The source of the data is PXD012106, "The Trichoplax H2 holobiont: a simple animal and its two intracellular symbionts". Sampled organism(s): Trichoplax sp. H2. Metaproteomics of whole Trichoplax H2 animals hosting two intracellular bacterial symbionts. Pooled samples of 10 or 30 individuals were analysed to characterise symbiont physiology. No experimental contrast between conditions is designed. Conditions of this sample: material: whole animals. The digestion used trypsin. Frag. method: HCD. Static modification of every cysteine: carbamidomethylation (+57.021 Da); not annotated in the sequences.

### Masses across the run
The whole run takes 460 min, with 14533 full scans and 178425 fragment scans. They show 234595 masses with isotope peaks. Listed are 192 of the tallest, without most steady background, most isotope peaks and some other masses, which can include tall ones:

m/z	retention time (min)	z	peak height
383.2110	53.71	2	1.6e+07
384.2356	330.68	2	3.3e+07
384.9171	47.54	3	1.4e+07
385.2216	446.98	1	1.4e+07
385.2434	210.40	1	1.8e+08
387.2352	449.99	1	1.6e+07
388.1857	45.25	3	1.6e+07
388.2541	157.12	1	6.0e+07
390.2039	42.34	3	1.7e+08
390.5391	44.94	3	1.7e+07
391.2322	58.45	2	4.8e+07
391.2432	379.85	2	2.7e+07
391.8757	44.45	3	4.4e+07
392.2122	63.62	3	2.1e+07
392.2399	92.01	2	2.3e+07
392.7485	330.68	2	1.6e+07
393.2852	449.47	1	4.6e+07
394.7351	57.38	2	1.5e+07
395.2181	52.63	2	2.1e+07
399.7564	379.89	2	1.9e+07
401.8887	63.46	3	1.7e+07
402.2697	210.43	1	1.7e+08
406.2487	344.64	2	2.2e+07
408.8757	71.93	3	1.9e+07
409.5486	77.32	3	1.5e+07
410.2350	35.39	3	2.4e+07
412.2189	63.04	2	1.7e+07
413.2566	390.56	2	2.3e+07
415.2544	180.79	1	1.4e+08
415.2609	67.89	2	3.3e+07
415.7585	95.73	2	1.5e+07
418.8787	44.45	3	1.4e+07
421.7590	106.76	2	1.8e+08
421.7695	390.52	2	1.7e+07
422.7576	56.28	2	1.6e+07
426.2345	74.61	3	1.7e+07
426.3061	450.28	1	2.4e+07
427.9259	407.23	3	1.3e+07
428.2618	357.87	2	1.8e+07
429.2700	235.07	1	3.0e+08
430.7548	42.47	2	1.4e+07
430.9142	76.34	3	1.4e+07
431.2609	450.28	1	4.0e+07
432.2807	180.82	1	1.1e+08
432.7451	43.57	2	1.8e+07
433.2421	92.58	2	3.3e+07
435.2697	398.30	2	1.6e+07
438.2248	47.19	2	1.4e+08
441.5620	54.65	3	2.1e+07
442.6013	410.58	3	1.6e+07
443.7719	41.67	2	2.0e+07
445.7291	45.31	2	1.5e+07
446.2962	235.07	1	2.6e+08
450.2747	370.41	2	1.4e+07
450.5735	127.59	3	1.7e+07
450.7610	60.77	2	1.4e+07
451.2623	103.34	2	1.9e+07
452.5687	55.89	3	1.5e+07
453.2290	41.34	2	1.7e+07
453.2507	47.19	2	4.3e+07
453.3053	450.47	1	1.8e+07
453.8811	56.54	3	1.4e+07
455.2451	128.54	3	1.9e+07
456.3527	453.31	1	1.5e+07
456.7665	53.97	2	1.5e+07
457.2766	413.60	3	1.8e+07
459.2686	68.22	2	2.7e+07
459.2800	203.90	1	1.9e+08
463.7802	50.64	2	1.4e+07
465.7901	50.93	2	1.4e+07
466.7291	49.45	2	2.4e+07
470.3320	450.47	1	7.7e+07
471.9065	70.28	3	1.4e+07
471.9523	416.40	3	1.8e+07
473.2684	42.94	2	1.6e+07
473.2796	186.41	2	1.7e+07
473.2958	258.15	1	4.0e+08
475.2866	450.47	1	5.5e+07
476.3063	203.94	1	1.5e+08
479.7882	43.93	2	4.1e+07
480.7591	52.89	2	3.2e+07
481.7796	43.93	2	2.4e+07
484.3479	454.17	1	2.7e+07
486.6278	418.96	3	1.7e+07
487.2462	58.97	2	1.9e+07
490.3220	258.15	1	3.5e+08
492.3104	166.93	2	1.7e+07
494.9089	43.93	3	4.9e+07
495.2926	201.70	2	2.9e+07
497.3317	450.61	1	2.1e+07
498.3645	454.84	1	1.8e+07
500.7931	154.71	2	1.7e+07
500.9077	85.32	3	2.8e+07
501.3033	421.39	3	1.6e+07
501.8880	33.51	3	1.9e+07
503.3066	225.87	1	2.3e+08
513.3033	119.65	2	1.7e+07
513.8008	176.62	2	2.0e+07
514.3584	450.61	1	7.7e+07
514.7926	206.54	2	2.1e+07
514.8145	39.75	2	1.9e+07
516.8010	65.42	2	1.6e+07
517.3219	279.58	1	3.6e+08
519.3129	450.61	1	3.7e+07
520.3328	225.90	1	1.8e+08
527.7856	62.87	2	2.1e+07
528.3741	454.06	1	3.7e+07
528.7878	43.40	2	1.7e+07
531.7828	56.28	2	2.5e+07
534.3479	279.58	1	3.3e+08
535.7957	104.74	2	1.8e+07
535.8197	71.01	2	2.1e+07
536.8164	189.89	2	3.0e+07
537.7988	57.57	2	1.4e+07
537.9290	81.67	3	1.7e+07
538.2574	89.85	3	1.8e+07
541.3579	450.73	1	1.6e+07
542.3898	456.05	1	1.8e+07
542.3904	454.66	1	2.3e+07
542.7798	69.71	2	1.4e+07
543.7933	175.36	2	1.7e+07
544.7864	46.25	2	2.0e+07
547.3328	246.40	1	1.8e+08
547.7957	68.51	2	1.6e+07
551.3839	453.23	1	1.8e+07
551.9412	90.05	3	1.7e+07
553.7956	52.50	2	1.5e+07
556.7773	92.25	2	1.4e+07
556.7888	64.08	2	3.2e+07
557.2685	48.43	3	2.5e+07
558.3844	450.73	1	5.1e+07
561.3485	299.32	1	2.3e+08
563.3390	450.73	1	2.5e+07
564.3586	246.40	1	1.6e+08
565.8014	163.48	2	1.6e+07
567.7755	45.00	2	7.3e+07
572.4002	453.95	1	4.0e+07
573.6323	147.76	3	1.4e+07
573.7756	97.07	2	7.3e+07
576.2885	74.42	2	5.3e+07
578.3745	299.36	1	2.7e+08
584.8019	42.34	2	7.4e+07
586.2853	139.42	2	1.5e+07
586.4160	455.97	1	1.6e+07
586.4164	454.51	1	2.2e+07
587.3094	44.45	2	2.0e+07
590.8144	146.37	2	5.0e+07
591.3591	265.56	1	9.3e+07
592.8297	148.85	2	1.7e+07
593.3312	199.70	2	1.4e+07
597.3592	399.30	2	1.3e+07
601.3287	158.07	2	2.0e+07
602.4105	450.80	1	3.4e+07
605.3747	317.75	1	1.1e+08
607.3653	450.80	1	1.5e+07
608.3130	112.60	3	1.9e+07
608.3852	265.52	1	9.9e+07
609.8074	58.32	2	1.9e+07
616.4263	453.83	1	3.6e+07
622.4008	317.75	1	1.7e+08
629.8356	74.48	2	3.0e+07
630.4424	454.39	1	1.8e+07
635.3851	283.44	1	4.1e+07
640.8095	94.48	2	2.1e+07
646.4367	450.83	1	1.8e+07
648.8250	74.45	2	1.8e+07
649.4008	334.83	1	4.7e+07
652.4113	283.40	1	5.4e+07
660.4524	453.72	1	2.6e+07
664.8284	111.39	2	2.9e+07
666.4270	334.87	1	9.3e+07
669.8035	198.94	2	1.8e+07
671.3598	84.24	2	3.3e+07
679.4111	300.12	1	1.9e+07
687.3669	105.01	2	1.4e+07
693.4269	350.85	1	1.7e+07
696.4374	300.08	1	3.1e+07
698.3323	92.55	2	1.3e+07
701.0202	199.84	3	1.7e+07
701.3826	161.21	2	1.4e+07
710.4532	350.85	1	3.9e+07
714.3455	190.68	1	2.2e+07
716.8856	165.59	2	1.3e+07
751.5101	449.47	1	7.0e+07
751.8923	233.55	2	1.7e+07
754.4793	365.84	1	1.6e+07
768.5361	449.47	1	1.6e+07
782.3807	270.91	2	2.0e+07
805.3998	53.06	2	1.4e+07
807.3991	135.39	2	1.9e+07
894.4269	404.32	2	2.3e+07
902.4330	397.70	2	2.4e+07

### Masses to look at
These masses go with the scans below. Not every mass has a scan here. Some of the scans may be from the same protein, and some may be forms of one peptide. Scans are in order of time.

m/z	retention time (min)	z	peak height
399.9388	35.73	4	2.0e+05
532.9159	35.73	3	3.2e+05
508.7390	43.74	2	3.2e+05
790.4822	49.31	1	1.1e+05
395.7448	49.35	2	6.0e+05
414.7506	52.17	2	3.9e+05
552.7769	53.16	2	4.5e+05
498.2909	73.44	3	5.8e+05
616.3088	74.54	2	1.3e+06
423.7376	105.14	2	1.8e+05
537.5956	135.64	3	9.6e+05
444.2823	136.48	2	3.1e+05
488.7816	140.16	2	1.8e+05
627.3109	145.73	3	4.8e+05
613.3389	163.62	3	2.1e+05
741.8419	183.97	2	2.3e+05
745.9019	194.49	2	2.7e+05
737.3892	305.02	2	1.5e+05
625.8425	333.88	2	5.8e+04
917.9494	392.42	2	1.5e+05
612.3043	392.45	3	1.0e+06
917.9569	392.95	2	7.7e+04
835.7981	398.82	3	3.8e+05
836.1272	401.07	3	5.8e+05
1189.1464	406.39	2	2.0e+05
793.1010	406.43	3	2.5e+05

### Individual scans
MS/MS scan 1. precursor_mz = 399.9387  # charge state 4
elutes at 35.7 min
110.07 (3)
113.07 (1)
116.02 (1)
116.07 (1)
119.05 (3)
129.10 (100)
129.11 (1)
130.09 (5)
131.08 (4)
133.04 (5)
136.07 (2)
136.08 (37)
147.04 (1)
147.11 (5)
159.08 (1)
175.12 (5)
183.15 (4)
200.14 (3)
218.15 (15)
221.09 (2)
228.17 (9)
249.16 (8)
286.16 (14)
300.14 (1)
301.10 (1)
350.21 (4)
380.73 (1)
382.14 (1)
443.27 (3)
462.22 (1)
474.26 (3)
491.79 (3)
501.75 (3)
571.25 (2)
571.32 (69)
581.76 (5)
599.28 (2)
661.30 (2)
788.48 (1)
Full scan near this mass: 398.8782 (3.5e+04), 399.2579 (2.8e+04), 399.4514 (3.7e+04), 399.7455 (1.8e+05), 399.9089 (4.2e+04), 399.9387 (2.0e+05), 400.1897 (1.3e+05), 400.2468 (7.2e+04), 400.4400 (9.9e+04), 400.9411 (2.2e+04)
ID: LYGTCSTSKHEDAK (high, 90%)
Protein: Enoyl reductase (ER) domain-containing protein (TRIADDRAFT_13142, B3S5H8, Trichoplax adhaerens)
Fragment annotation: 129.10 y1-H2O; 136.08 imm(Y); 218.15 y2; 249.16 a2; 133.04 imm(C(cam)); 147.11 y1; 581.76 y10++; 130.09 y1-NH3; 501.75 y9++; 110.07 imm(H); 200.14 y2-H2O; 599.28 y5; 300.14 y5++; 462.22 y4; 382.14 int HED

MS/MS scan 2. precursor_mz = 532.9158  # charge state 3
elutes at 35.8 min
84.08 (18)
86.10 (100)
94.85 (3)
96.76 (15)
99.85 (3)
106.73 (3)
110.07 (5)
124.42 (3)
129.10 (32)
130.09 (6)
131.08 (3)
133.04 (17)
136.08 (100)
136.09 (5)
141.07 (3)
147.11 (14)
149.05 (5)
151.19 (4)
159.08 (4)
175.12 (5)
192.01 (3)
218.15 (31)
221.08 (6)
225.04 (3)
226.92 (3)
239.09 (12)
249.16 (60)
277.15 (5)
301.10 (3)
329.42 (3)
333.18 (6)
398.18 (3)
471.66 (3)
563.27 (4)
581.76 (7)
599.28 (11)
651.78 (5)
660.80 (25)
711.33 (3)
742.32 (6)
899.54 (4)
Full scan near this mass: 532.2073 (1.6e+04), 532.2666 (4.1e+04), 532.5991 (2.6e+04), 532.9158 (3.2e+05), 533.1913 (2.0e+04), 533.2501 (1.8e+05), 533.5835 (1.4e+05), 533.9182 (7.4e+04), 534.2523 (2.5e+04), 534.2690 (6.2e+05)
The same neutral mass as scan 1, at another charge and at about the same time. The peaks in common include that scan's y1, y2, y5 and y10++.
ID: LYGTCSTSKHEDAK (very high, 99%)
Protein: Enoyl reductase (ER) domain-containing protein (TRIADDRAFT_13142, B3S5H8, Trichoplax adhaerens)
Fragment annotation: 136.08 imm(Y); 86.10 imm(L/I); 249.16 a2; 129.10 y1-H2O; 218.15 y2; 660.80 y12++; 84.08 imm(K-NH3); 133.04 imm(C(cam)); 147.11 y1; 599.28 y5; 581.76 y10++; 333.18 y3; 742.32 y13++; 130.09 y1-NH3; 110.07 imm(H); 651.78 y12-H2O++; 277.15 b2; 159.08 int GT; 131.08 int GT-CO; 141.07 int GT-H2O

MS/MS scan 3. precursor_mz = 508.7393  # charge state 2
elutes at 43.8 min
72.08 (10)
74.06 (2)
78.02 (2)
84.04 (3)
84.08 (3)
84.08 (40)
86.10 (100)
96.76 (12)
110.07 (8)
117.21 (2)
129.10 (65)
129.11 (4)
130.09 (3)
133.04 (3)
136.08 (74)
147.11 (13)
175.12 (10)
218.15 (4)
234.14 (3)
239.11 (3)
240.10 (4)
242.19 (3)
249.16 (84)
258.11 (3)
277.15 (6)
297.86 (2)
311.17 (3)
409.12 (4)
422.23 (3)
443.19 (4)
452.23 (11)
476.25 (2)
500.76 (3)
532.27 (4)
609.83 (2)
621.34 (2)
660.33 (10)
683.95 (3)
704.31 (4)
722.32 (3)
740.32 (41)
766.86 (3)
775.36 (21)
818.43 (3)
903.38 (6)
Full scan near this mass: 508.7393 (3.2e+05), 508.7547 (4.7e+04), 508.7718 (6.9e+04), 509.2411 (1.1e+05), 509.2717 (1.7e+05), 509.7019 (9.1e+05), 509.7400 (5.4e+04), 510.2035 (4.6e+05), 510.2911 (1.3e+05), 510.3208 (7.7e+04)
ID: LYGTCSTSK (very high, 99%)
Protein: Enoyl reductase (ER) domain-containing protein (TRIADDRAFT_13142, B3S5H8, Trichoplax adhaerens)
Fragment annotation: 86.10 imm(L/I); 249.16 a2; 136.08 imm(Y); 129.10 y1-H2O; 740.32 y7; 84.08 imm(K-NH3); 147.11 y1; 903.38 y8; 277.15 b2; 443.19 y8-H2O++; 422.23 y4; 130.09 y1-NH3; 722.32 y7-H2O; 133.04 imm(C(cam)); 234.14 y2; 74.06 imm(T)

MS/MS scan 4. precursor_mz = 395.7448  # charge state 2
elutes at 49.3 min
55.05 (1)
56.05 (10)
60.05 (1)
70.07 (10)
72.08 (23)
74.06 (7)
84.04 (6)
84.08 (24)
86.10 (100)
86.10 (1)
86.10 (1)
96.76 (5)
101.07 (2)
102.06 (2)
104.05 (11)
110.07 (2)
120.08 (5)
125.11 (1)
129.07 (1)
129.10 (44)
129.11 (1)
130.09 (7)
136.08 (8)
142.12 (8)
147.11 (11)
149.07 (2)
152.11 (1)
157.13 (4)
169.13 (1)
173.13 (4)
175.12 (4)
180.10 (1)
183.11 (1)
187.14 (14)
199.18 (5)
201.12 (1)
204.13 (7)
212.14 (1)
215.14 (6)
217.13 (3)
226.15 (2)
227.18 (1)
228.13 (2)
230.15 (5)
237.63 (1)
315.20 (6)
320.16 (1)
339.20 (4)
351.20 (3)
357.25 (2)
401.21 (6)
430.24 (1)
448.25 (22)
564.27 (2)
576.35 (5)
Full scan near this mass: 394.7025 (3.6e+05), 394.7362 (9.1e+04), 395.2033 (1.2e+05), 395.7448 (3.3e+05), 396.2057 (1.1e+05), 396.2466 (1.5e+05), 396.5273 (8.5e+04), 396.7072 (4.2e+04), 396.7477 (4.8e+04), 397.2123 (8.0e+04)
ID: LTKPFGK (very high, 99%)
Protein: Enoyl reductase (ER) domain-containing protein (TRIADDRAFT_13142, B3S5H8, Trichoplax adhaerens)
Fragment annotation: 86.10 imm(L/I); 129.10 y1-H2O; 84.08 imm(K-NH3); 448.25 y4; 187.14 a2; 147.11 y1; 70.07 imm(P); 130.09 y1-NH3; 204.13 y2; 74.06 imm(T); 215.14 b2; 120.08 imm(F); 230.15 int TK; 576.35 y5; 339.20 y6++; 351.20 y3; 226.15 int KP; 430.24 y4-H2O; 212.14 int TK-H2O

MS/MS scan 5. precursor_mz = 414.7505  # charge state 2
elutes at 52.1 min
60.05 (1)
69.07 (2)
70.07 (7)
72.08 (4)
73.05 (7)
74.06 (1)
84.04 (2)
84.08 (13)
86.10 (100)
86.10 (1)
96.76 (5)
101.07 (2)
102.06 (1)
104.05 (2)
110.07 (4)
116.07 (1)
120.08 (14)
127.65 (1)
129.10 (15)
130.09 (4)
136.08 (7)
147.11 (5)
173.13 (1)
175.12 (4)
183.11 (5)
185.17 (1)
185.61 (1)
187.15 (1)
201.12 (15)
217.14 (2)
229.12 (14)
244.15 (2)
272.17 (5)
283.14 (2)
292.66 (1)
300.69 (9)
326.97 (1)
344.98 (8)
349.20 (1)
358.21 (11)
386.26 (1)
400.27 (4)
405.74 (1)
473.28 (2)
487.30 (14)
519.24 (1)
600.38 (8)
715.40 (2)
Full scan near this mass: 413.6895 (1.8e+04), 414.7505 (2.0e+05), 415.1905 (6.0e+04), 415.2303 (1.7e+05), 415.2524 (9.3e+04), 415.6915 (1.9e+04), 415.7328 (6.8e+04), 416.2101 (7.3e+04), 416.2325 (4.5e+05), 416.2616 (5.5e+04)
ID: IDLSKPR (very high, 99%)
Protein: Sidoreflexin (TRIADDRAFT_31298, B3S978, Trichoplax adhaerens)
Fragment annotation: 86.10 imm(L/I); 201.12 a2; 487.30 y4; 229.12 b2; 84.08 imm(K-NH3); 358.21 y6++; 300.69 y5++; 600.38 y5; 70.07 imm(P); 272.17 y2; 175.12 y1; 400.27 y3; 715.40 y6; 244.15 y4++; 405.74 precursor-H2O++; 349.20 y6-H2O++; 60.05 imm(S)

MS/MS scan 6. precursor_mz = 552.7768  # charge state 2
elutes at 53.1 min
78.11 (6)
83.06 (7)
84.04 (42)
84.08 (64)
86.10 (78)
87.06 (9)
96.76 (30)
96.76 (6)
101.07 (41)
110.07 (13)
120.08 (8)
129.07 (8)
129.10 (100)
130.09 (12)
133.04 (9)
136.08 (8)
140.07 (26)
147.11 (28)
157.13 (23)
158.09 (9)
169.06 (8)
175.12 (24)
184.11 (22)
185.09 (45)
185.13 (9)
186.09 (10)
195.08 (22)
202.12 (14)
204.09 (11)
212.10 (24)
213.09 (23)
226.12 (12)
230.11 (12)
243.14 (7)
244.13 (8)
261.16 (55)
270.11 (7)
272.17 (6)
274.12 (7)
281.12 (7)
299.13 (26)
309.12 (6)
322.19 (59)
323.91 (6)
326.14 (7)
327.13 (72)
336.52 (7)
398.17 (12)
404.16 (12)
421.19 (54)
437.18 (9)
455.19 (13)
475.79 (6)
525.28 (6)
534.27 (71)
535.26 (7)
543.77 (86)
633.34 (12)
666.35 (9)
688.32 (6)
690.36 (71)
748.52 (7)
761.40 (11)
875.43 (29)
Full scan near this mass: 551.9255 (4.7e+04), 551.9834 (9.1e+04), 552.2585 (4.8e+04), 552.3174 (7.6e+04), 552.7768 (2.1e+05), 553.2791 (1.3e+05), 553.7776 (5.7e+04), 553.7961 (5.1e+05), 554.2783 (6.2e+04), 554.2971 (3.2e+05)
ID: QTGGAGVLCNK (very high, 99%)
Protein: Succinate--CoA ligase [ADP-forming] subunit beta, mitochondrial (TRIADDRAFT_25488, B3RWF5, Trichoplax adhaerens)
Fragment annotation: 129.10 y1-H2O; 543.77 precursor-H2O++; 86.10 imm(L/I); 327.13 b4-NH3; 534.27 y4; 690.36 y6; 84.08 imm(K-NH3); 261.16 y2; 421.19 y3; 84.04 imm(Q-NH3); 101.07 a1; 875.43 y9; 147.11 y1; 212.10 b2-H2O; 213.09 b2-NH3; 202.12 a2; 455.19 b6-NH3; 404.16 y3-NH3; 230.11 b2; 130.09 y1-NH3; 633.34 y5; 398.17 b5-NH3; 761.40 y7; 186.09 int GGA; 133.04 imm(C(cam)); 87.06 imm(N); 666.35 b8-H2O; 244.13 y2-NH3; 129.07 int GA; 270.11 b3-NH3; 274.12 int LC; 326.14 b4-H2O

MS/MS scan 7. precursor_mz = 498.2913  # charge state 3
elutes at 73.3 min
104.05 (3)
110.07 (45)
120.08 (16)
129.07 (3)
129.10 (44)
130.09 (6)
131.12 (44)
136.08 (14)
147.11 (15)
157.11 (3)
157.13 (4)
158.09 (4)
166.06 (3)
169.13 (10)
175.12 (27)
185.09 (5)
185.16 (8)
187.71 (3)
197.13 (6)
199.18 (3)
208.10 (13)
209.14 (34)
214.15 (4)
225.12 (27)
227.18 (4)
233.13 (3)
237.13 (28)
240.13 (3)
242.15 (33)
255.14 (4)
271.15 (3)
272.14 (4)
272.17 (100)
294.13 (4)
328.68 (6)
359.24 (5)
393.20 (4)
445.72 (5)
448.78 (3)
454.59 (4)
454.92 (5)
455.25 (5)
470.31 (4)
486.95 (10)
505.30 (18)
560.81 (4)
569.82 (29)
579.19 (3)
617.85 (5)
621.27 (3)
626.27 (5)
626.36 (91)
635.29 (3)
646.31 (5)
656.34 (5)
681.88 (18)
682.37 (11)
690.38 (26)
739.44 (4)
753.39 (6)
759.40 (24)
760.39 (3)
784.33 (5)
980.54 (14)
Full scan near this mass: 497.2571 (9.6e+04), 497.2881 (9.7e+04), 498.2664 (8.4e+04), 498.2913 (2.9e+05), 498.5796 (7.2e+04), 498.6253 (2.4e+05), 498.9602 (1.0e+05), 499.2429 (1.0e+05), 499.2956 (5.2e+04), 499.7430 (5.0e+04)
ID: LQIENRPLKEPR (very high, 99%)
Protein: Enoyl reductase (ER) domain-containing protein (TRIADDRAFT_13142, B3S5H8, Trichoplax adhaerens)
Fragment annotation: 272.17 y2; 626.36 y10++; 242.15 b2; 569.82 y9++; 225.12 b2-NH3; 175.12 y1; 690.38 y11++; 505.30 y8++; 681.88 y11-NH3++; 617.85 y10-NH3++; 214.15 a2; 158.09 y1-NH3; 739.44 y6; 255.14 y2-NH3; 560.81 y9-H2O++; 157.11 y1-H2O; 271.15 int NR

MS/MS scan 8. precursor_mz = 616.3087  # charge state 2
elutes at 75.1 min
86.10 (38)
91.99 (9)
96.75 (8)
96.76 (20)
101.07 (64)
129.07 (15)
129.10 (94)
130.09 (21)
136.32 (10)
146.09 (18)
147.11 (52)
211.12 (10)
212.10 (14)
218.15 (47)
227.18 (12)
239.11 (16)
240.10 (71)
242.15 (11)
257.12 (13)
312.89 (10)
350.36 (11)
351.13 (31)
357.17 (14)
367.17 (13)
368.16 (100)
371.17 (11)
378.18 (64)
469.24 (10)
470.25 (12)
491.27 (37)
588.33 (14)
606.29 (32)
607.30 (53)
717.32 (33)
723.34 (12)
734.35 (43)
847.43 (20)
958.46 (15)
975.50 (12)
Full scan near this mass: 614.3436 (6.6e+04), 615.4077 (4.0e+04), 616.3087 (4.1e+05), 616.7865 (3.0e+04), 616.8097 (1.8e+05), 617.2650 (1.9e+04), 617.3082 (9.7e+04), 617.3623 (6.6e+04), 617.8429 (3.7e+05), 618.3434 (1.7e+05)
ID: unidentified

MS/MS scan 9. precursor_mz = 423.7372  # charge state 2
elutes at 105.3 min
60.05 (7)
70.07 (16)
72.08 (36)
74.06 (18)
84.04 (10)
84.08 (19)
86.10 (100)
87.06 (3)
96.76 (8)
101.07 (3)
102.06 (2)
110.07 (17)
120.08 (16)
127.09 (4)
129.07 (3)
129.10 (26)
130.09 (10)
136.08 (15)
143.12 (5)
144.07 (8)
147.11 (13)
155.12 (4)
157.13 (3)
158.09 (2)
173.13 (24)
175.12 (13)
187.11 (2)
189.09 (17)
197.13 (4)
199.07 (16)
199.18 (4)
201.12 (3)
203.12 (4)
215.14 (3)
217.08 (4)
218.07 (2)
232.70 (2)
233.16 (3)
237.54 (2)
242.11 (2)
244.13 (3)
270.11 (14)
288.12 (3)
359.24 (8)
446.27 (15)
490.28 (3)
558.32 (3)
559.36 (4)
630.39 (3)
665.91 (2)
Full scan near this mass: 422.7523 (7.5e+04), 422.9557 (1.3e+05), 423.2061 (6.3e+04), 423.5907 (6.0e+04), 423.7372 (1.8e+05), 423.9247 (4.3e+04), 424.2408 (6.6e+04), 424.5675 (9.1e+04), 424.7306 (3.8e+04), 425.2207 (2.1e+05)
ID: DTALSIAR (very high, 99%)
Protein: Succinate--CoA ligase [ADP-forming] subunit beta, mitochondrial (TRIADDRAFT_25488, B3RWF5, Trichoplax adhaerens)
Fragment annotation: 86.10 imm(L/I); 74.06 imm(T); 189.09 a2; 199.07 b2-H2O; 446.27 y4; 270.11 b3-H2O; 175.12 y1; 359.24 y3; 60.05 imm(S); 217.08 b2; 559.36 y5; 630.39 y6; 288.12 b3; 158.09 y1-NH3

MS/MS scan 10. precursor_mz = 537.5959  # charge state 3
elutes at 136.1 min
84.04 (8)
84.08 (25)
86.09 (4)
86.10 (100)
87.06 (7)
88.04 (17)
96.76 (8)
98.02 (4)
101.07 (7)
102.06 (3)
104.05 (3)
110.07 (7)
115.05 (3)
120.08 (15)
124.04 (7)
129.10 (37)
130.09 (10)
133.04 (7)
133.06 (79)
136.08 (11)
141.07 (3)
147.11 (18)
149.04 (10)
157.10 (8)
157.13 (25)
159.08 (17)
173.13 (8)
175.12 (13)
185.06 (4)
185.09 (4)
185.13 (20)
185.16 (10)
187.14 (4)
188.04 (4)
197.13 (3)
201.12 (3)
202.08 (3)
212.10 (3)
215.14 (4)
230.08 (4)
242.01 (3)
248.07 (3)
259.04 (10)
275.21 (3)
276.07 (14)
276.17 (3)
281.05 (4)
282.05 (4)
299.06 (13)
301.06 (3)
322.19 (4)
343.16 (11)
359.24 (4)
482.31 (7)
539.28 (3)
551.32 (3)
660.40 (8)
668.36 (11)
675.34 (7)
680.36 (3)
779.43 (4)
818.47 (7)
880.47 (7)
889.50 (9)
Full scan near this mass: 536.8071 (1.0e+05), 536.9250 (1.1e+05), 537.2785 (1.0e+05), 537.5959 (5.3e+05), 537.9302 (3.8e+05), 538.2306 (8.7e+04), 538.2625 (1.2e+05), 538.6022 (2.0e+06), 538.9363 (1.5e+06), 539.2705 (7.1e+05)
ID: DCPSGTLTVEEFKK (very high, 99%)
Protein: EF-hand domain-containing protein (TRIADDRAFT_28010, B3S1B6, Trichoplax adhaerens)
Fragment annotation: 86.10 imm(L/I); 129.10 y1-H2O; 84.08 imm(K-NH3); 147.11 y1; 88.04 a1; 120.08 imm(F); 276.07 b2; 668.36 y12++; 343.16 int PSGT; 130.09 y1-NH3; 84.04 imm(E-H2O); 880.47 y7; 133.04 imm(C(cam)); 779.43 y6; 680.36 y5; 248.07 a2; 102.06 imm(E); 551.32 y4; 275.21 y2
Likely interfering peptide: ALASASTIAIR (2+), giving 175.12 y1; 185.13 b2; 359.24 y3; 660.40 y6; 818.47 y8; 889.50 y9

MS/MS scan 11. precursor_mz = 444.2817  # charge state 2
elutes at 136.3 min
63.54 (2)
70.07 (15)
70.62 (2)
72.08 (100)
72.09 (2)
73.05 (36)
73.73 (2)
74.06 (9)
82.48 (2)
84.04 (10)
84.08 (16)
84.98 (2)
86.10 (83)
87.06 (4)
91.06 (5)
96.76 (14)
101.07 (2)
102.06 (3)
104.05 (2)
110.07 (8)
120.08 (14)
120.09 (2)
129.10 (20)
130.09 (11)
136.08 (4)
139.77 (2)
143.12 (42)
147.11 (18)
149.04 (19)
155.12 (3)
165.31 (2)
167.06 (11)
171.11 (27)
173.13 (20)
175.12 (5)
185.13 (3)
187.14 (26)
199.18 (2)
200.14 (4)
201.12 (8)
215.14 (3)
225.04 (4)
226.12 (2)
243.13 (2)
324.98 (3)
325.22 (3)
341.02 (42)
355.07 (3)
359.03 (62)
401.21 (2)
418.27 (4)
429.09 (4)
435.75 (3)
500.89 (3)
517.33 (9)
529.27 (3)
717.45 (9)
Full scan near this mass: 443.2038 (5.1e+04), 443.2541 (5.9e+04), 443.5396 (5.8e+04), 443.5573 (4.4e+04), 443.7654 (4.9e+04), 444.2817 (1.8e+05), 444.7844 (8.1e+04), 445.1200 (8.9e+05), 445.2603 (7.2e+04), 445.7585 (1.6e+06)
ID: VASIVSLAK (high, 95%)
Protein: Succinate--CoA ligase [ADP-forming] subunit beta, mitochondrial (TRIADDRAFT_25488, B3RWF5, Trichoplax adhaerens)
Fragment annotation: 72.08 imm(V); 86.10 imm(L/I); 143.12 a2; 171.11 b2; 129.10 y1-H2O; 147.11 y1; 84.08 imm(K-NH3); 130.09 y1-NH3; 717.45 y7; 517.33 y5; 201.12 y2-NH3; 418.27 y4; 200.14 y2-H2O; 185.13 int LA

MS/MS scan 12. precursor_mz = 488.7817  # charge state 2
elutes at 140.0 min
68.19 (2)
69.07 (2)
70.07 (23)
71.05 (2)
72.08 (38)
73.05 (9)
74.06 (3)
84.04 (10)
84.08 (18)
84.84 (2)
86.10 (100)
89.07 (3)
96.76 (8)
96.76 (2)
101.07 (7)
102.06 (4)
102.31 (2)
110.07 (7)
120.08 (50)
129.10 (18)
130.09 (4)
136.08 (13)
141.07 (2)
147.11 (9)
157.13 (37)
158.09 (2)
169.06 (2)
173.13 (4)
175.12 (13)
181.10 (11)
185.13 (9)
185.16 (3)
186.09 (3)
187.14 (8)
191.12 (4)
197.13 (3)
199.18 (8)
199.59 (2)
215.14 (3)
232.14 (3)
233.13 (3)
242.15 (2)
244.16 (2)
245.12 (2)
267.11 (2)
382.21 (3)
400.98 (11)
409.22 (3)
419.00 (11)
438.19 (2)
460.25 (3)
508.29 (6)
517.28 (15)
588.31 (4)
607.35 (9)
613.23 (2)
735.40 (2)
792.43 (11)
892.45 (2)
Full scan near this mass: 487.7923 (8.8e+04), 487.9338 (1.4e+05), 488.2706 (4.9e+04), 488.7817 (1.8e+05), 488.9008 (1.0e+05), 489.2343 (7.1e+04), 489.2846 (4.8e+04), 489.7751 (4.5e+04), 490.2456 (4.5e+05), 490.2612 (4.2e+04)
ID: AIGQVVFSR (very high, 99%)
Protein: Sidoreflexin (TRIADDRAFT_31298, B3S978, Trichoplax adhaerens)
Fragment annotation: 86.10 imm(L/I); 120.08 imm(F); 72.08 imm(V); 157.13 a2; 175.12 y1; 792.43 y7; 84.04 imm(Q-NH3); 185.13 b2; 607.35 y5; 101.07 imm(Q); 508.29 y4; 186.09 int GQ; 409.22 y3; 245.12 y2-NH3; 242.15 b3; 158.09 y1-NH3

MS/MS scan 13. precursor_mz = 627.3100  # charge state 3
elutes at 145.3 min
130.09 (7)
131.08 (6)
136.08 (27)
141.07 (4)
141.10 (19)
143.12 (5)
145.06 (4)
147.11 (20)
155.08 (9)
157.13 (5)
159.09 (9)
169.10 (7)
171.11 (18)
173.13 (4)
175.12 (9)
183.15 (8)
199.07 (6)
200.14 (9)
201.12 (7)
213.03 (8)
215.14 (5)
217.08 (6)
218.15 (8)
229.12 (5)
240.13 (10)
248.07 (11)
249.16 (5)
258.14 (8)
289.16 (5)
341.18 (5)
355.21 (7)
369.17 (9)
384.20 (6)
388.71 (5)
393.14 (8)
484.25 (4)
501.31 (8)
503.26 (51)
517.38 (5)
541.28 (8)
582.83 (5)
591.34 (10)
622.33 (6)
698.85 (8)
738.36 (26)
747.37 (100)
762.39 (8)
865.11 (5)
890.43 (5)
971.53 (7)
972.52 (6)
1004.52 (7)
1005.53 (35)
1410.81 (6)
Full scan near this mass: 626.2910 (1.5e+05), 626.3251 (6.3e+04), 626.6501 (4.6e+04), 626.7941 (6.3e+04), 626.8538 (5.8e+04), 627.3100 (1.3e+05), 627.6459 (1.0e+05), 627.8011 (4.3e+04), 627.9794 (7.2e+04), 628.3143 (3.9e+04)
ID: LGSEPPGTTEEQLWHAK (very high, 99%)
Protein: Sidoreflexin (TRIADDRAFT_31298, B3S978, Trichoplax adhaerens)
Fragment annotation: 747.37 y13++; 738.36 y13-H2O++; 147.11 y1; 171.11 b2; 240.13 b3-H2O; 200.14 y2-H2O; 159.09 imm(W); 369.17 b4-H2O; 155.08 int PG; 258.14 b3; 698.85 y12++; 218.15 y2; 541.28 y4; 130.09 y1-NH3; 201.12 y2-NH3; 355.21 y3; 199.07 int SE-H2O; 217.08 int SE; 143.12 a2; 145.06 int GS

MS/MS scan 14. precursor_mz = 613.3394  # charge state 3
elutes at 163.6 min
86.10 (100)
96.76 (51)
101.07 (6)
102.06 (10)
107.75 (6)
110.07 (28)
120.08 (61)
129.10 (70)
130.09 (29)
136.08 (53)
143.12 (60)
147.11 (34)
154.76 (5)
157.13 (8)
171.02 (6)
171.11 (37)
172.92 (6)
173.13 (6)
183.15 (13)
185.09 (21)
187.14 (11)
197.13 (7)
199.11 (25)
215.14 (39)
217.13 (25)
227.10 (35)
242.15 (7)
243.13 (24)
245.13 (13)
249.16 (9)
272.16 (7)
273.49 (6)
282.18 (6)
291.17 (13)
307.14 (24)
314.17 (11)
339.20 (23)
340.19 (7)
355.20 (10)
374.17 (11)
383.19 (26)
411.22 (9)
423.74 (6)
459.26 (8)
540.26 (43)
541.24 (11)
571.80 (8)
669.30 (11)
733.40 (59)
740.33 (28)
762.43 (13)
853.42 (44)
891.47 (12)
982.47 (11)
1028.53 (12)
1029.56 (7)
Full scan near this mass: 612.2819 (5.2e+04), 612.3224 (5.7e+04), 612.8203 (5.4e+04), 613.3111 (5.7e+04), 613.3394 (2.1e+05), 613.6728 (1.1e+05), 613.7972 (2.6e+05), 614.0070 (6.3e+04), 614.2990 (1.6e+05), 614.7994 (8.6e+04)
ID: VATTPIQVHEVASTLGSK (high, 90%)
Protein: Succinate--CoA ligase [ADP-forming] subunit beta, mitochondrial (TRIADDRAFT_25488, B3RWF5, Trichoplax adhaerens)
Fragment annotation: 86.10 imm(L/I); 129.10 y1-H2O; 143.12 a2; 733.40 y14++; 171.11 b2; 147.11 y1; 130.09 y1-NH3; 110.07 imm(H); 339.20 int PIQ; 762.43 y8; 291.17 y3; 1028.53 y10; 891.47 y9; 102.06 imm(E); 355.20 b4-H2O; 272.16 b3; 101.07 imm(Q)
Likely interfering peptide: FPELAQAYCK (2+), giving 245.13 b2; 307.14 y2; 374.17 b3; 541.24 y4; 669.30 y5; 740.33 y6; 853.42 y7; 982.47 y8

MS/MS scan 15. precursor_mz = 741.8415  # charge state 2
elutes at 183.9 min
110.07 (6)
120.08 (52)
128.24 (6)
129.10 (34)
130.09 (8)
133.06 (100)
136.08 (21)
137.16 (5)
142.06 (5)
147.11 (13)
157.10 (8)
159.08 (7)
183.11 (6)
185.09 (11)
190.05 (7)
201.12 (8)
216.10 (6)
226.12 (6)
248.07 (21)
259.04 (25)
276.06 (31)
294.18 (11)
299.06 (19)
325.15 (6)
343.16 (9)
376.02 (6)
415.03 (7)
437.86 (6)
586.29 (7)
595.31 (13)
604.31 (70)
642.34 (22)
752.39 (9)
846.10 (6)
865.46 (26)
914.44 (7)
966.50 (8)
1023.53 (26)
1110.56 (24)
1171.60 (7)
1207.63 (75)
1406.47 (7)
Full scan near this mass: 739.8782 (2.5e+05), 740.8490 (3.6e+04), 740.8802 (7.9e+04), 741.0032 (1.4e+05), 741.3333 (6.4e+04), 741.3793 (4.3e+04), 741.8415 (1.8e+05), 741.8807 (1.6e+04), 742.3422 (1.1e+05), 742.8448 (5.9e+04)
Against scan 10, the neutral mass is about 128.10 Da lighter. Recurring here: that scan's b2 and y1. Moved by the same mass, divided by the ion's charge: that scan's y7 to 752.39 (y6 here), y12++ to 604.31 (y11++ here).
ID: DCPSGTLTVEEFK (very high, 99%)
Protein: EF-hand domain-containing protein (TRIADDRAFT_28010, B3S1B6, Trichoplax adhaerens)
Fragment annotation: 1207.63 y11; 604.31 y11++; 120.08 imm(F); 129.10 y1-H2O; 276.06 b2; 1023.53 y9; 865.46 y7; 1110.56 y10; 248.07 a2; 147.11 y1; 595.31 y11-H2O++; 294.18 y2; 185.09 int PS; 343.16 int PSGT; 752.39 y6; 966.50 y8; 157.10 int PS-CO; 201.12 int TV; 130.09 y1-NH3; 159.08 int GT; 183.11 int TV-H2O

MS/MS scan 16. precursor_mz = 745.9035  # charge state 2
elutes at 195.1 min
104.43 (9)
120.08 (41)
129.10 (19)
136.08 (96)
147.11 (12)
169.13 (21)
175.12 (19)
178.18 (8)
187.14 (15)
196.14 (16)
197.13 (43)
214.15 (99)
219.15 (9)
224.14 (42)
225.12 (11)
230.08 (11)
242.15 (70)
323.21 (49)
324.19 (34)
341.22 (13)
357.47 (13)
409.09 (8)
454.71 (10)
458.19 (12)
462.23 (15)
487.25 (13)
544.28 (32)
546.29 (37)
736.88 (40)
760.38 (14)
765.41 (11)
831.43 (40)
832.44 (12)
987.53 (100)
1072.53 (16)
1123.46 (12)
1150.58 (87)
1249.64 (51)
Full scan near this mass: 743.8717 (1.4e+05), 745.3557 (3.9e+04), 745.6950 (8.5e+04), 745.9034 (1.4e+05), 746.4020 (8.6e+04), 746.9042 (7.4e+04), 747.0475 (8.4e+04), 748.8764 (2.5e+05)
ID: QIVYGVANAITGER (very high, 99%)
Protein: Enoyl reductase (ER) domain-containing protein (TRIADDRAFT_13142, B3S5H8, Trichoplax adhaerens)
Fragment annotation: 987.53 y10; 214.15 a2; 136.08 imm(Y); 1150.58 y11; 242.15 b2; 1249.64 y12; 323.21 b3-H2O; 224.14 b2-H2O; 831.43 y8; 324.19 b3-NH3; 544.28 b5-NH3; 175.12 y1; 462.23 y4; 760.38 y7; 487.25 b4-NH3; 341.22 b3; 225.12 b2-NH3

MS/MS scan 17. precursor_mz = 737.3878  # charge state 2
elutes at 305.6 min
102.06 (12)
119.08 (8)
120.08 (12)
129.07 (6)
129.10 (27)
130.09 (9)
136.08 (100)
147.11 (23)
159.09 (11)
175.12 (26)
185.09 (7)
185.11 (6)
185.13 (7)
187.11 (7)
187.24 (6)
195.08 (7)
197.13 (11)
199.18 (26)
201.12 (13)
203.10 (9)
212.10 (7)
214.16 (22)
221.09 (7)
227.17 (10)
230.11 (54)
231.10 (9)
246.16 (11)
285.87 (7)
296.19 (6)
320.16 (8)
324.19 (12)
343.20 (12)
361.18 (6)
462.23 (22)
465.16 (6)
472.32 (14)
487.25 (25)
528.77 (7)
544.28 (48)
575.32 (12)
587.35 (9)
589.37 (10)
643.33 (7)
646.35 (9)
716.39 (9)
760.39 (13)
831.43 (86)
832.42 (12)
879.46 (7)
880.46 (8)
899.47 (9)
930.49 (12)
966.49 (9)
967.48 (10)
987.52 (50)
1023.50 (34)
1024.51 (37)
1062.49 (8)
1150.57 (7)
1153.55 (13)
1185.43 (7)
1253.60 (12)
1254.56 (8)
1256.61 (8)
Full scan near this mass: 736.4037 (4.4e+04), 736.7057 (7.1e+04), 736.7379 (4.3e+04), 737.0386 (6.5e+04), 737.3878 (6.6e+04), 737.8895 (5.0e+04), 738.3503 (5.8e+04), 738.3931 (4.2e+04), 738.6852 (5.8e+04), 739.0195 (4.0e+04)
Against scan 16, the neutral mass is about 17.03 Da lighter. The peaks in common include scan 16's y1, y4, y7, y8, y10 and y11. Moved by the same mass: that scan's b3 to 324.19.
ID: [Gln->pyro-Glu]-QIVYGVANAITGER (very high, 99%)
Protein: Enoyl reductase (ER) domain-containing protein (TRIADDRAFT_13142, B3S5H8, Trichoplax adhaerens)
Fragment annotation: 136.08 imm(Y); 831.43 y8; 987.52 y10; 544.28 b5; 175.12 y1; 487.25 b4; 462.23 y4; 760.39 y7; 575.32 y5; 930.49 y9; 102.06 imm(E); 324.19 b3; 197.13 a2; 899.47 b9; 646.35 y6; 320.16 int VYG; 185.13 int AI; 1150.57 y11; 221.09 int YG; 643.33 b6; 361.18 y3; 296.19 a3
Likely interfering peptide: TQIVVEDAVTEGSYEDLLAR (3+), giving 230.11 b2; 246.16 y2; 343.20 b3; 472.32 y4; 587.35 y5; 716.39 y6; 879.46 y7; 966.49 y8; 1253.60 y11

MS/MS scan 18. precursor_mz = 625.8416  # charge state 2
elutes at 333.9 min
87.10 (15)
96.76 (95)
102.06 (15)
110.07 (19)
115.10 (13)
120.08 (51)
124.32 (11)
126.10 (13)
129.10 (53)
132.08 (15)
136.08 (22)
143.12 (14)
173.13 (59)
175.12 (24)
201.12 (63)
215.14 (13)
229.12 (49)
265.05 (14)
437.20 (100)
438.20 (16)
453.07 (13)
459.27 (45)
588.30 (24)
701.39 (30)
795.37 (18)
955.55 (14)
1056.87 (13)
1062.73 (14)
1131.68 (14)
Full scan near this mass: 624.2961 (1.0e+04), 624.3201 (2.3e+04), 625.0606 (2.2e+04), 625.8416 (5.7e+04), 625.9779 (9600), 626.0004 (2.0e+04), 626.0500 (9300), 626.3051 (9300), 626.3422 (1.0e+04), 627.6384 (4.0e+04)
ID: [Gln->pyro-Glu]-QPIDIIEGLNR (very high, 99%)
Protein: Succinate--CoA ligase [ADP-forming] subunit beta, mitochondrial (TRIADDRAFT_25488, B3RWF5, Trichoplax adhaerens)
Fragment annotation: 437.20 b4; 459.27 y4; 701.39 y6; 588.30 y5; 175.12 y1; 102.06 imm(E)

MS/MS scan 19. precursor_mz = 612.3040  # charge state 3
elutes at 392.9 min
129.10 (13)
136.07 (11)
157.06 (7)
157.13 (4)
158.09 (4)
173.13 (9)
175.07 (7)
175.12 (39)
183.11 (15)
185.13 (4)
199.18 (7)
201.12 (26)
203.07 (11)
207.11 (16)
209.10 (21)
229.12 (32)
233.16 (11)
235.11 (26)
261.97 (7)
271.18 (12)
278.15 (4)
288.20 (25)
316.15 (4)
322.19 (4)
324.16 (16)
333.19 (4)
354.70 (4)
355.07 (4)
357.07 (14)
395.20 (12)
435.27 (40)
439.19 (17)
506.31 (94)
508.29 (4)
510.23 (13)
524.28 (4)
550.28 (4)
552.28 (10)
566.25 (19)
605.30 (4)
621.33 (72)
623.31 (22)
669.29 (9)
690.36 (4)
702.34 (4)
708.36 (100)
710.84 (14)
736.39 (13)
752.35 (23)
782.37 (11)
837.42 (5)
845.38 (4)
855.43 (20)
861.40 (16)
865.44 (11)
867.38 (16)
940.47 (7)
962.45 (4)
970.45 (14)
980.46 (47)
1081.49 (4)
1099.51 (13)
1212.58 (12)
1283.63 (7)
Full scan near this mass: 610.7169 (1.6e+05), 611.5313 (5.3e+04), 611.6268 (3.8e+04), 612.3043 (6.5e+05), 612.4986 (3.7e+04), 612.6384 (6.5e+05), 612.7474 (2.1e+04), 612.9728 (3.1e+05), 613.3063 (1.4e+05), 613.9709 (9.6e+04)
ID: IDSVHALEDFSDAFLR (very high, 99%)
Protein: Enoyl reductase (ER) domain-containing protein (TRIADDRAFT_13142, B3S5H8, Trichoplax adhaerens)
Fragment annotation: 708.36 y6; 506.31 y4; 621.33 y5; 980.46 b9; 435.27 y3; 175.12 y1; 229.12 b2; 201.12 a2; 235.11 int FS; 288.20 y2; 623.31 b6; 209.10 int HA; 855.43 y7; 439.19 int DSVH; 324.16 int SVH; 207.11 int FS-CO; 861.40 y15++; 710.84 y12++; 970.45 y8; 736.39 b7; 1099.51 y9; 1212.58 y10; 395.20 int SVHA; 271.18 y2-NH3; 203.07 int DS; 865.44 b8; 552.28 b5; 1283.63 y11; 175.07 int DS-CO; 837.42 y7-H2O; 157.13 int AL-CO; 690.36 y6-H2O; 322.19 int HAL; 605.30 b6-H2O; 158.09 y1-NH3; 962.45 b9-H2O; 316.15 b3; 185.13 int AL; 524.28 a5; 1081.49 y9-H2O

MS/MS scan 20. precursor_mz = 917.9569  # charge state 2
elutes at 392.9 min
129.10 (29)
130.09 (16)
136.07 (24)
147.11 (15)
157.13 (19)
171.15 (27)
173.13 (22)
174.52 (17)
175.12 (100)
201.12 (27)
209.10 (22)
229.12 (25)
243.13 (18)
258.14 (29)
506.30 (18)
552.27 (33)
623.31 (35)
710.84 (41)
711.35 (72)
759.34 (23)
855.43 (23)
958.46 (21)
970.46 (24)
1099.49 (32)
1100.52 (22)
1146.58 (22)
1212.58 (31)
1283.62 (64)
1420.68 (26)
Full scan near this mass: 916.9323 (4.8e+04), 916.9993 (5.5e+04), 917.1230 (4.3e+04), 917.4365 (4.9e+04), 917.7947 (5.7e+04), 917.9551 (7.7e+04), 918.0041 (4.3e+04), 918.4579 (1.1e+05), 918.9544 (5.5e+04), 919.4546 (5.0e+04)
Same neutral mass as scan 19, at another charge and at about the same time. Shared peaks include scan 19's y1, y4, y7, y8, y9, y10, y11 and y12++.
ID: IDSVHALEDFSDAFLR (high, 90%)
Protein: Enoyl reductase (ER) domain-containing protein (TRIADDRAFT_13142, B3S5H8, Trichoplax adhaerens)
Fragment annotation: 175.12 y1; 1283.62 y11; 710.84 y12++; 623.31 b6; 552.27 b5; 1099.49 y9; 1212.58 y10; 201.12 a2; 1420.68 y12; 229.12 b2; 970.46 y8; 855.43 y7; 209.10 int HA; 506.30 y4; 243.13 int LE

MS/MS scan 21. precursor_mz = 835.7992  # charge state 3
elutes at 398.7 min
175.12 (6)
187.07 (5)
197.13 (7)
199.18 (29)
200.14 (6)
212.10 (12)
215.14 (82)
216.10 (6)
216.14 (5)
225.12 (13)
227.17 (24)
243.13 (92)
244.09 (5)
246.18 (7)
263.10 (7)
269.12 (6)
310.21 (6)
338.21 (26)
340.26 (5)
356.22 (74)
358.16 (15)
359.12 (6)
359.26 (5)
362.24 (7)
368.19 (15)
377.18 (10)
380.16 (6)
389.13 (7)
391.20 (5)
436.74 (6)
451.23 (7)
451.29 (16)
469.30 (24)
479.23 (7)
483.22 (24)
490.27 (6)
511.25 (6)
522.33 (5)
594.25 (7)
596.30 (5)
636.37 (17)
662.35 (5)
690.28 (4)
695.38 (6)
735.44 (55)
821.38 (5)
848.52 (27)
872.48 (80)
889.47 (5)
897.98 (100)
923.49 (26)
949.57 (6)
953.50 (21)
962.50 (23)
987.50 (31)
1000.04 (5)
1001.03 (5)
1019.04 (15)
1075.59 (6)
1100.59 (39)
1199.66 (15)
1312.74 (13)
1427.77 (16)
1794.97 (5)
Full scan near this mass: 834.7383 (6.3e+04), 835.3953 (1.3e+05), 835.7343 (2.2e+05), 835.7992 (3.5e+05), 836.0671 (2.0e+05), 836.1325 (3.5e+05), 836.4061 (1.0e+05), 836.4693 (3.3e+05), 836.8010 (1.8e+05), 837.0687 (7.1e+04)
ID: ELLLLEPNGVDLVLDPLGGADSKK (very high, 99%)
Protein: Enoyl reductase (ER) domain-containing protein (TRIADDRAFT_13142, B3S5H8, Trichoplax adhaerens)
Fragment annotation: 897.98 y18++; 243.13 b2; 215.14 a2; 872.48 y9; 356.22 b3; 1100.59 y11; 987.50 y10; 199.18 int LL-CO; 338.21 b3-H2O; 469.30 b4; 227.17 int LL; 483.22 int PNGVD; 962.50 y19++; 953.50 y19-H2O++; 451.29 b4-H2O; 1427.77 y14; 1019.04 y20++; 368.19 int PNGV; 1199.66 y12; 1312.74 y13; 225.12 b2-H2O; 212.10 int PN; 362.24 y3; 436.74 y9++; 269.12 int PNG; 511.25 int PLGGAD; 1075.59 y21++; 1794.97 y18; 596.30 int PNGVDL; 187.07 int AD; 340.26 int LLL; 662.35 y7; 244.09 int GAD; 889.47 y18-NH3++

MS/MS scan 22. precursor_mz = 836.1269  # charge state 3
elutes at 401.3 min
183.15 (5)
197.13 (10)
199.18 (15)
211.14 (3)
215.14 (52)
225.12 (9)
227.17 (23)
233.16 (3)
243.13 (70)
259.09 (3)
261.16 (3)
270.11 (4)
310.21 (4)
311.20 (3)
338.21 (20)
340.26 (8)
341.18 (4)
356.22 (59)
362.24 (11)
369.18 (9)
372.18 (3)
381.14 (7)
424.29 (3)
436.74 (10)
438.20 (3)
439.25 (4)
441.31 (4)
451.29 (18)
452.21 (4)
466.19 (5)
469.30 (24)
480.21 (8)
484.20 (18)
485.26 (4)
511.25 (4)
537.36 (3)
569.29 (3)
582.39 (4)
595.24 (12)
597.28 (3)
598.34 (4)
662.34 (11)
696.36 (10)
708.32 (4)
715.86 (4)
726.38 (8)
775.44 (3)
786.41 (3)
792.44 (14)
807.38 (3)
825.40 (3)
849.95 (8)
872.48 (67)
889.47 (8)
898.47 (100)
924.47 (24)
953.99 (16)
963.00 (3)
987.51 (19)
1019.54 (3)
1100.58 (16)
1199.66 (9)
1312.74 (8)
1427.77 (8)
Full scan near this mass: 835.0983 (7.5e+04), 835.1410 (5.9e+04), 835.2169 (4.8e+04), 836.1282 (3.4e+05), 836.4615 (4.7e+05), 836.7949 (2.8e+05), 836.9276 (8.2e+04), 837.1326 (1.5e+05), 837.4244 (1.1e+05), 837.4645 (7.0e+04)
Compared with scan 21, this peptide measures about 0.98 Da heavier. Recurring here: scan 21's y7, y9, y9++, y10, y11, y12, y13 and y14. Moved by the same mass, divided by the ion's charge: that scan's y18++ to 898.47, y19++ to 963.00, y20++ to 1019.54.
ID: ELLLLEPN[Deamidated]GVDLVLDPLGGADSKK (very high, 98%)
Protein: Enoyl reductase (ER) domain-containing protein (TRIADDRAFT_13142, B3S5H8, Trichoplax adhaerens)
Fragment annotation: 898.47 y18++; 243.13 b2; 872.48 y9; 356.22 b3; 215.14 a2; 469.30 b4; 227.17 int LL; 338.21 b3-H2O; 987.51 y10; 451.29 b4-H2O; 484.20 int PN[Deamidated]GVD; 1100.58 y11; 953.99 y19-H2O++; 199.18 int LL-CO; 792.44 y16++; 662.34 y7; 362.24 y3; 436.74 y9++; 1199.66 y12; 225.12 b2-H2O; 369.18 int PN[Deamidated]GV; 1312.74 y13; 849.95 y17++; 889.47 y18-H2O++; 1427.77 y14; 340.26 int LLL; 183.15 int PL-CO; 511.25 int PLGGAD; 439.25 int LDPL; 270.11 int PN[Deamidated]G; 582.39 b5; 963.00 y19++; 597.28 int PN[Deamidated]GVDL; 211.14 int PL; 775.44 y8; 1019.54 y20++

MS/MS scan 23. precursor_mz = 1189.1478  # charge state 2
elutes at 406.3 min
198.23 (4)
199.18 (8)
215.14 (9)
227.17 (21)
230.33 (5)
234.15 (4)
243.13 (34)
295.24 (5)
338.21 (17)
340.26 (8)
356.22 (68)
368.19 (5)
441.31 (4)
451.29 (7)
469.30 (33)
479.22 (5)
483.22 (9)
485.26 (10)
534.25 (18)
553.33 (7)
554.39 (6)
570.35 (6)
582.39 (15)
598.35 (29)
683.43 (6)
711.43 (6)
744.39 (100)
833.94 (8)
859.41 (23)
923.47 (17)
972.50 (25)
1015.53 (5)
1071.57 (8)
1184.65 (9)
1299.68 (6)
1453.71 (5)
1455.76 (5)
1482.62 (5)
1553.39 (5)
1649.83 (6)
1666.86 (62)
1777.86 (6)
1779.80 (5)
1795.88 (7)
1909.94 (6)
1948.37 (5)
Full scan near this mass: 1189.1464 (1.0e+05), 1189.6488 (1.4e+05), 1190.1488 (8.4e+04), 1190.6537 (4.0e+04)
Relative to scan 21, the neutral mass is about 128.09 Da lighter. The peaks in common include that scan's b2, b3 and b4. Moved by the same mass: that scan's y3 to 234.15 (y2 here), y7 to 534.25 (y6 here), y9 to 744.39 (y8 here), y10 to 859.41 (y9 here), y11 to 972.50 (y10 here).
ID: ELLLLEPNGVDLVLDPLGGADSK (very high, 99%)
Protein: Enoyl reductase (ER) domain-containing protein (TRIADDRAFT_13142, B3S5H8, Trichoplax adhaerens)
Fragment annotation: 744.39 y8; 356.22 b3; 1666.86 y17; 243.13 b2; 469.30 b4; 972.50 y10; 859.41 y9; 227.17 int LL; 534.25 y6; 338.21 b3-H2O; 582.39 b5; 215.14 a2; 483.22 int PNGVD; 1184.65 y12; 833.94 y17++; 340.26 int LLL; 199.18 int LL-CO; 1071.57 y11; 451.29 b4-H2O; 1299.68 y13; 711.43 b6; 554.39 a5; 683.43 a6; 1649.83 y17-NH3; 1455.76 y15; 368.19 int PNGV; 234.15 y2; 441.31 a4

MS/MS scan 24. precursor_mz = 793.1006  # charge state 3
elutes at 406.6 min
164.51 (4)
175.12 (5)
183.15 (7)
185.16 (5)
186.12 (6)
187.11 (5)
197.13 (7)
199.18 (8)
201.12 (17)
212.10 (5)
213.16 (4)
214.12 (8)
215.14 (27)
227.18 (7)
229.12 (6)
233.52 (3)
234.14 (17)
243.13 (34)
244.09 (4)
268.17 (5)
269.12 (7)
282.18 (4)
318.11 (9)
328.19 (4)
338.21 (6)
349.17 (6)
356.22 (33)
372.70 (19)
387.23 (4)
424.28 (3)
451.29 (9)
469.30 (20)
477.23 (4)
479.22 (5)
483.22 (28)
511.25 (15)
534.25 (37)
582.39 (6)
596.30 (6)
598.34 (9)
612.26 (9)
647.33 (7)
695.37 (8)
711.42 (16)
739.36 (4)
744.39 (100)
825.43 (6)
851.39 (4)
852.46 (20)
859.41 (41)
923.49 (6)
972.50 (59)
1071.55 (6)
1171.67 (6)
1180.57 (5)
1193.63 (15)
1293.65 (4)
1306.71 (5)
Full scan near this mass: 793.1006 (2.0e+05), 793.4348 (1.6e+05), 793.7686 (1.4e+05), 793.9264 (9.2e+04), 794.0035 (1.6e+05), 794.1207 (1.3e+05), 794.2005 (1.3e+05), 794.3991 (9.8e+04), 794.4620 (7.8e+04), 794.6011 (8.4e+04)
The same neutral mass as scan 23, in a different charge state and at about the same time. Recurring here: that scan's b5, b6, y2, y6, y8, y9, y10 and y11.
ID: ELLLLEPNGVDLVLDPLGGADSK (very high, 99%)
Protein: Enoyl reductase (ER) domain-containing protein (TRIADDRAFT_13142, B3S5H8, Trichoplax adhaerens)
Fragment annotation: 744.39 y8; 972.50 y10; 859.41 y9; 534.25 y6; 243.13 b2; 356.22 b3; 483.22 int PNGVD; 215.14 a2; 469.30 b4; 372.70 y8++; 201.12 int DL-CO; 234.14 y2; 711.42 b6; 511.25 int PLGGAD; 1193.63 b11; 451.29 b4-H2O; 199.18 int LL-CO; 227.18 int LL; 647.33 y7; 269.12 int PNG; 229.12 int DL; 349.17 y3; 1071.55 y11; 338.21 b3-H2O; 825.43 y17-NH3++; 582.39 b5; 596.30 int PNGVDL; 185.16 int LV-CO; 212.10 int PN; 268.17 int PLG; 1306.71 b12; 244.09 int GAD; 328.19 int VDL; 213.16 int LV; 477.23 y5

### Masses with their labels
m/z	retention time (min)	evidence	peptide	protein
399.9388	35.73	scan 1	LYGTCSTSKHEDAK	Enoyl reductase (ER) domain-containing protein (B3S5H8)
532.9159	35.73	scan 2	LYGTCSTSKHEDAK	Enoyl reductase (ER) domain-containing protein (B3S5H8)
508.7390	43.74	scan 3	LYGTCSTSK	Enoyl reductase (ER) domain-containing protein (B3S5H8)
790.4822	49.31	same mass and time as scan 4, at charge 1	LTKPFGK	Enoyl reductase (ER) domain-containing protein (B3S5H8)
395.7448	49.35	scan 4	LTKPFGK	Enoyl reductase (ER) domain-containing protein (B3S5H8)
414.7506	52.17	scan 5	IDLSKPR	Sidoreflexin (B3S978)
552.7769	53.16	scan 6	QTGGAGVLCNK	Succinate--CoA ligase [ADP-forming] subunit beta, mitochondrial (B3RWF5)
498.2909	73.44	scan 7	LQIENRPLKEPR	Enoyl reductase (ER) domain-containing protein (B3S5H8)
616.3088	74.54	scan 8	not assigned	-
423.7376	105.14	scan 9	DTALSIAR	Succinate--CoA ligase [ADP-forming] subunit beta, mitochondrial (B3RWF5)
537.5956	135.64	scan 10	DCPSGTLTVEEFKK	EF-hand domain-containing protein (B3S1B6)
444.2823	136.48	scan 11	VASIVSLAK	Succinate--CoA ligase [ADP-forming] subunit beta, mitochondrial (B3RWF5)
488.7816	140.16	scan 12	AIGQVVFSR	Sidoreflexin (B3S978)
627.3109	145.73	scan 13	LGSEPPGTTEEQLWHAK	Sidoreflexin (B3S978)
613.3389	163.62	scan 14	VATTPIQVHEVASTLGSK	Succinate--CoA ligase [ADP-forming] subunit beta, mitochondrial (B3RWF5)
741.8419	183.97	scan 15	DCPSGTLTVEEFK	EF-hand domain-containing protein (B3S1B6)
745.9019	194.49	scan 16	QIVYGVANAITGER	Enoyl reductase (ER) domain-containing protein (B3S5H8)
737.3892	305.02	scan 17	[Gln->pyro-Glu]-QIVYGVANAITGER	Enoyl reductase (ER) domain-containing protein (B3S5H8)
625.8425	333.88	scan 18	[Gln->pyro-Glu]-QPIDIIEGLNR	Succinate--CoA ligase [ADP-forming] subunit beta, mitochondrial (B3RWF5)
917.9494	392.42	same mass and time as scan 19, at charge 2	IDSVHALEDFSDAFLR	Enoyl reductase (ER) domain-containing protein (B3S5H8)
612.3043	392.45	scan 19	IDSVHALEDFSDAFLR	Enoyl reductase (ER) domain-containing protein (B3S5H8)
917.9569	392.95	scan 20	IDSVHALEDFSDAFLR	Enoyl reductase (ER) domain-containing protein (B3S5H8)
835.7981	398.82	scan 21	ELLLLEPNGVDLVLDPLGGADSKK	Enoyl reductase (ER) domain-containing protein (B3S5H8)
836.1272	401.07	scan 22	ELLLLEPN[Deamidated]GVDLVLDPLGGADSKK	Enoyl reductase (ER) domain-containing protein (B3S5H8)
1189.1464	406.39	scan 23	ELLLLEPNGVDLVLDPLGGADSK	Enoyl reductase (ER) domain-containing protein (B3S5H8)
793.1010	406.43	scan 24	ELLLLEPNGVDLVLDPLGGADSK	Enoyl reductase (ER) domain-containing protein (B3S5H8)

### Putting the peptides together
- Scans 1, 2, 3, 4, 7, 16, 17, 19, 20, 21, 22, 23 and 24: 8 peptides of Enoyl reductase (ER) domain-containing protein (TRIADDRAFT_13142, B3S5H8, Trichoplax adhaerens). These scans cover residues 14-25, 168-181, 199-222, 226-246 and 313-328 of its 339 residues.
- Scans 5, 12 and 13: 3 peptides of Sidoreflexin (TRIADDRAFT_31298, B3S978, Trichoplax adhaerens). These scans cover residues 23-29, 70-86 and 238-246 of its 336 residues.
- Scans 6, 9, 11, 14 and 18: 5 peptides of Succinate--CoA ligase [ADP-forming] subunit beta, mitochondrial (TRIADDRAFT_25488, B3RWF5, Trichoplax adhaerens). These scans cover residues 29-46, 97-107, 159-177 and 396-404 of its 416 residues.
- Scans 10 and 15: 2 peptides of EF-hand domain-containing protein (TRIADDRAFT_28010, B3S1B6, Trichoplax adhaerens). These scans cover residues 37-50 of its 194 residues.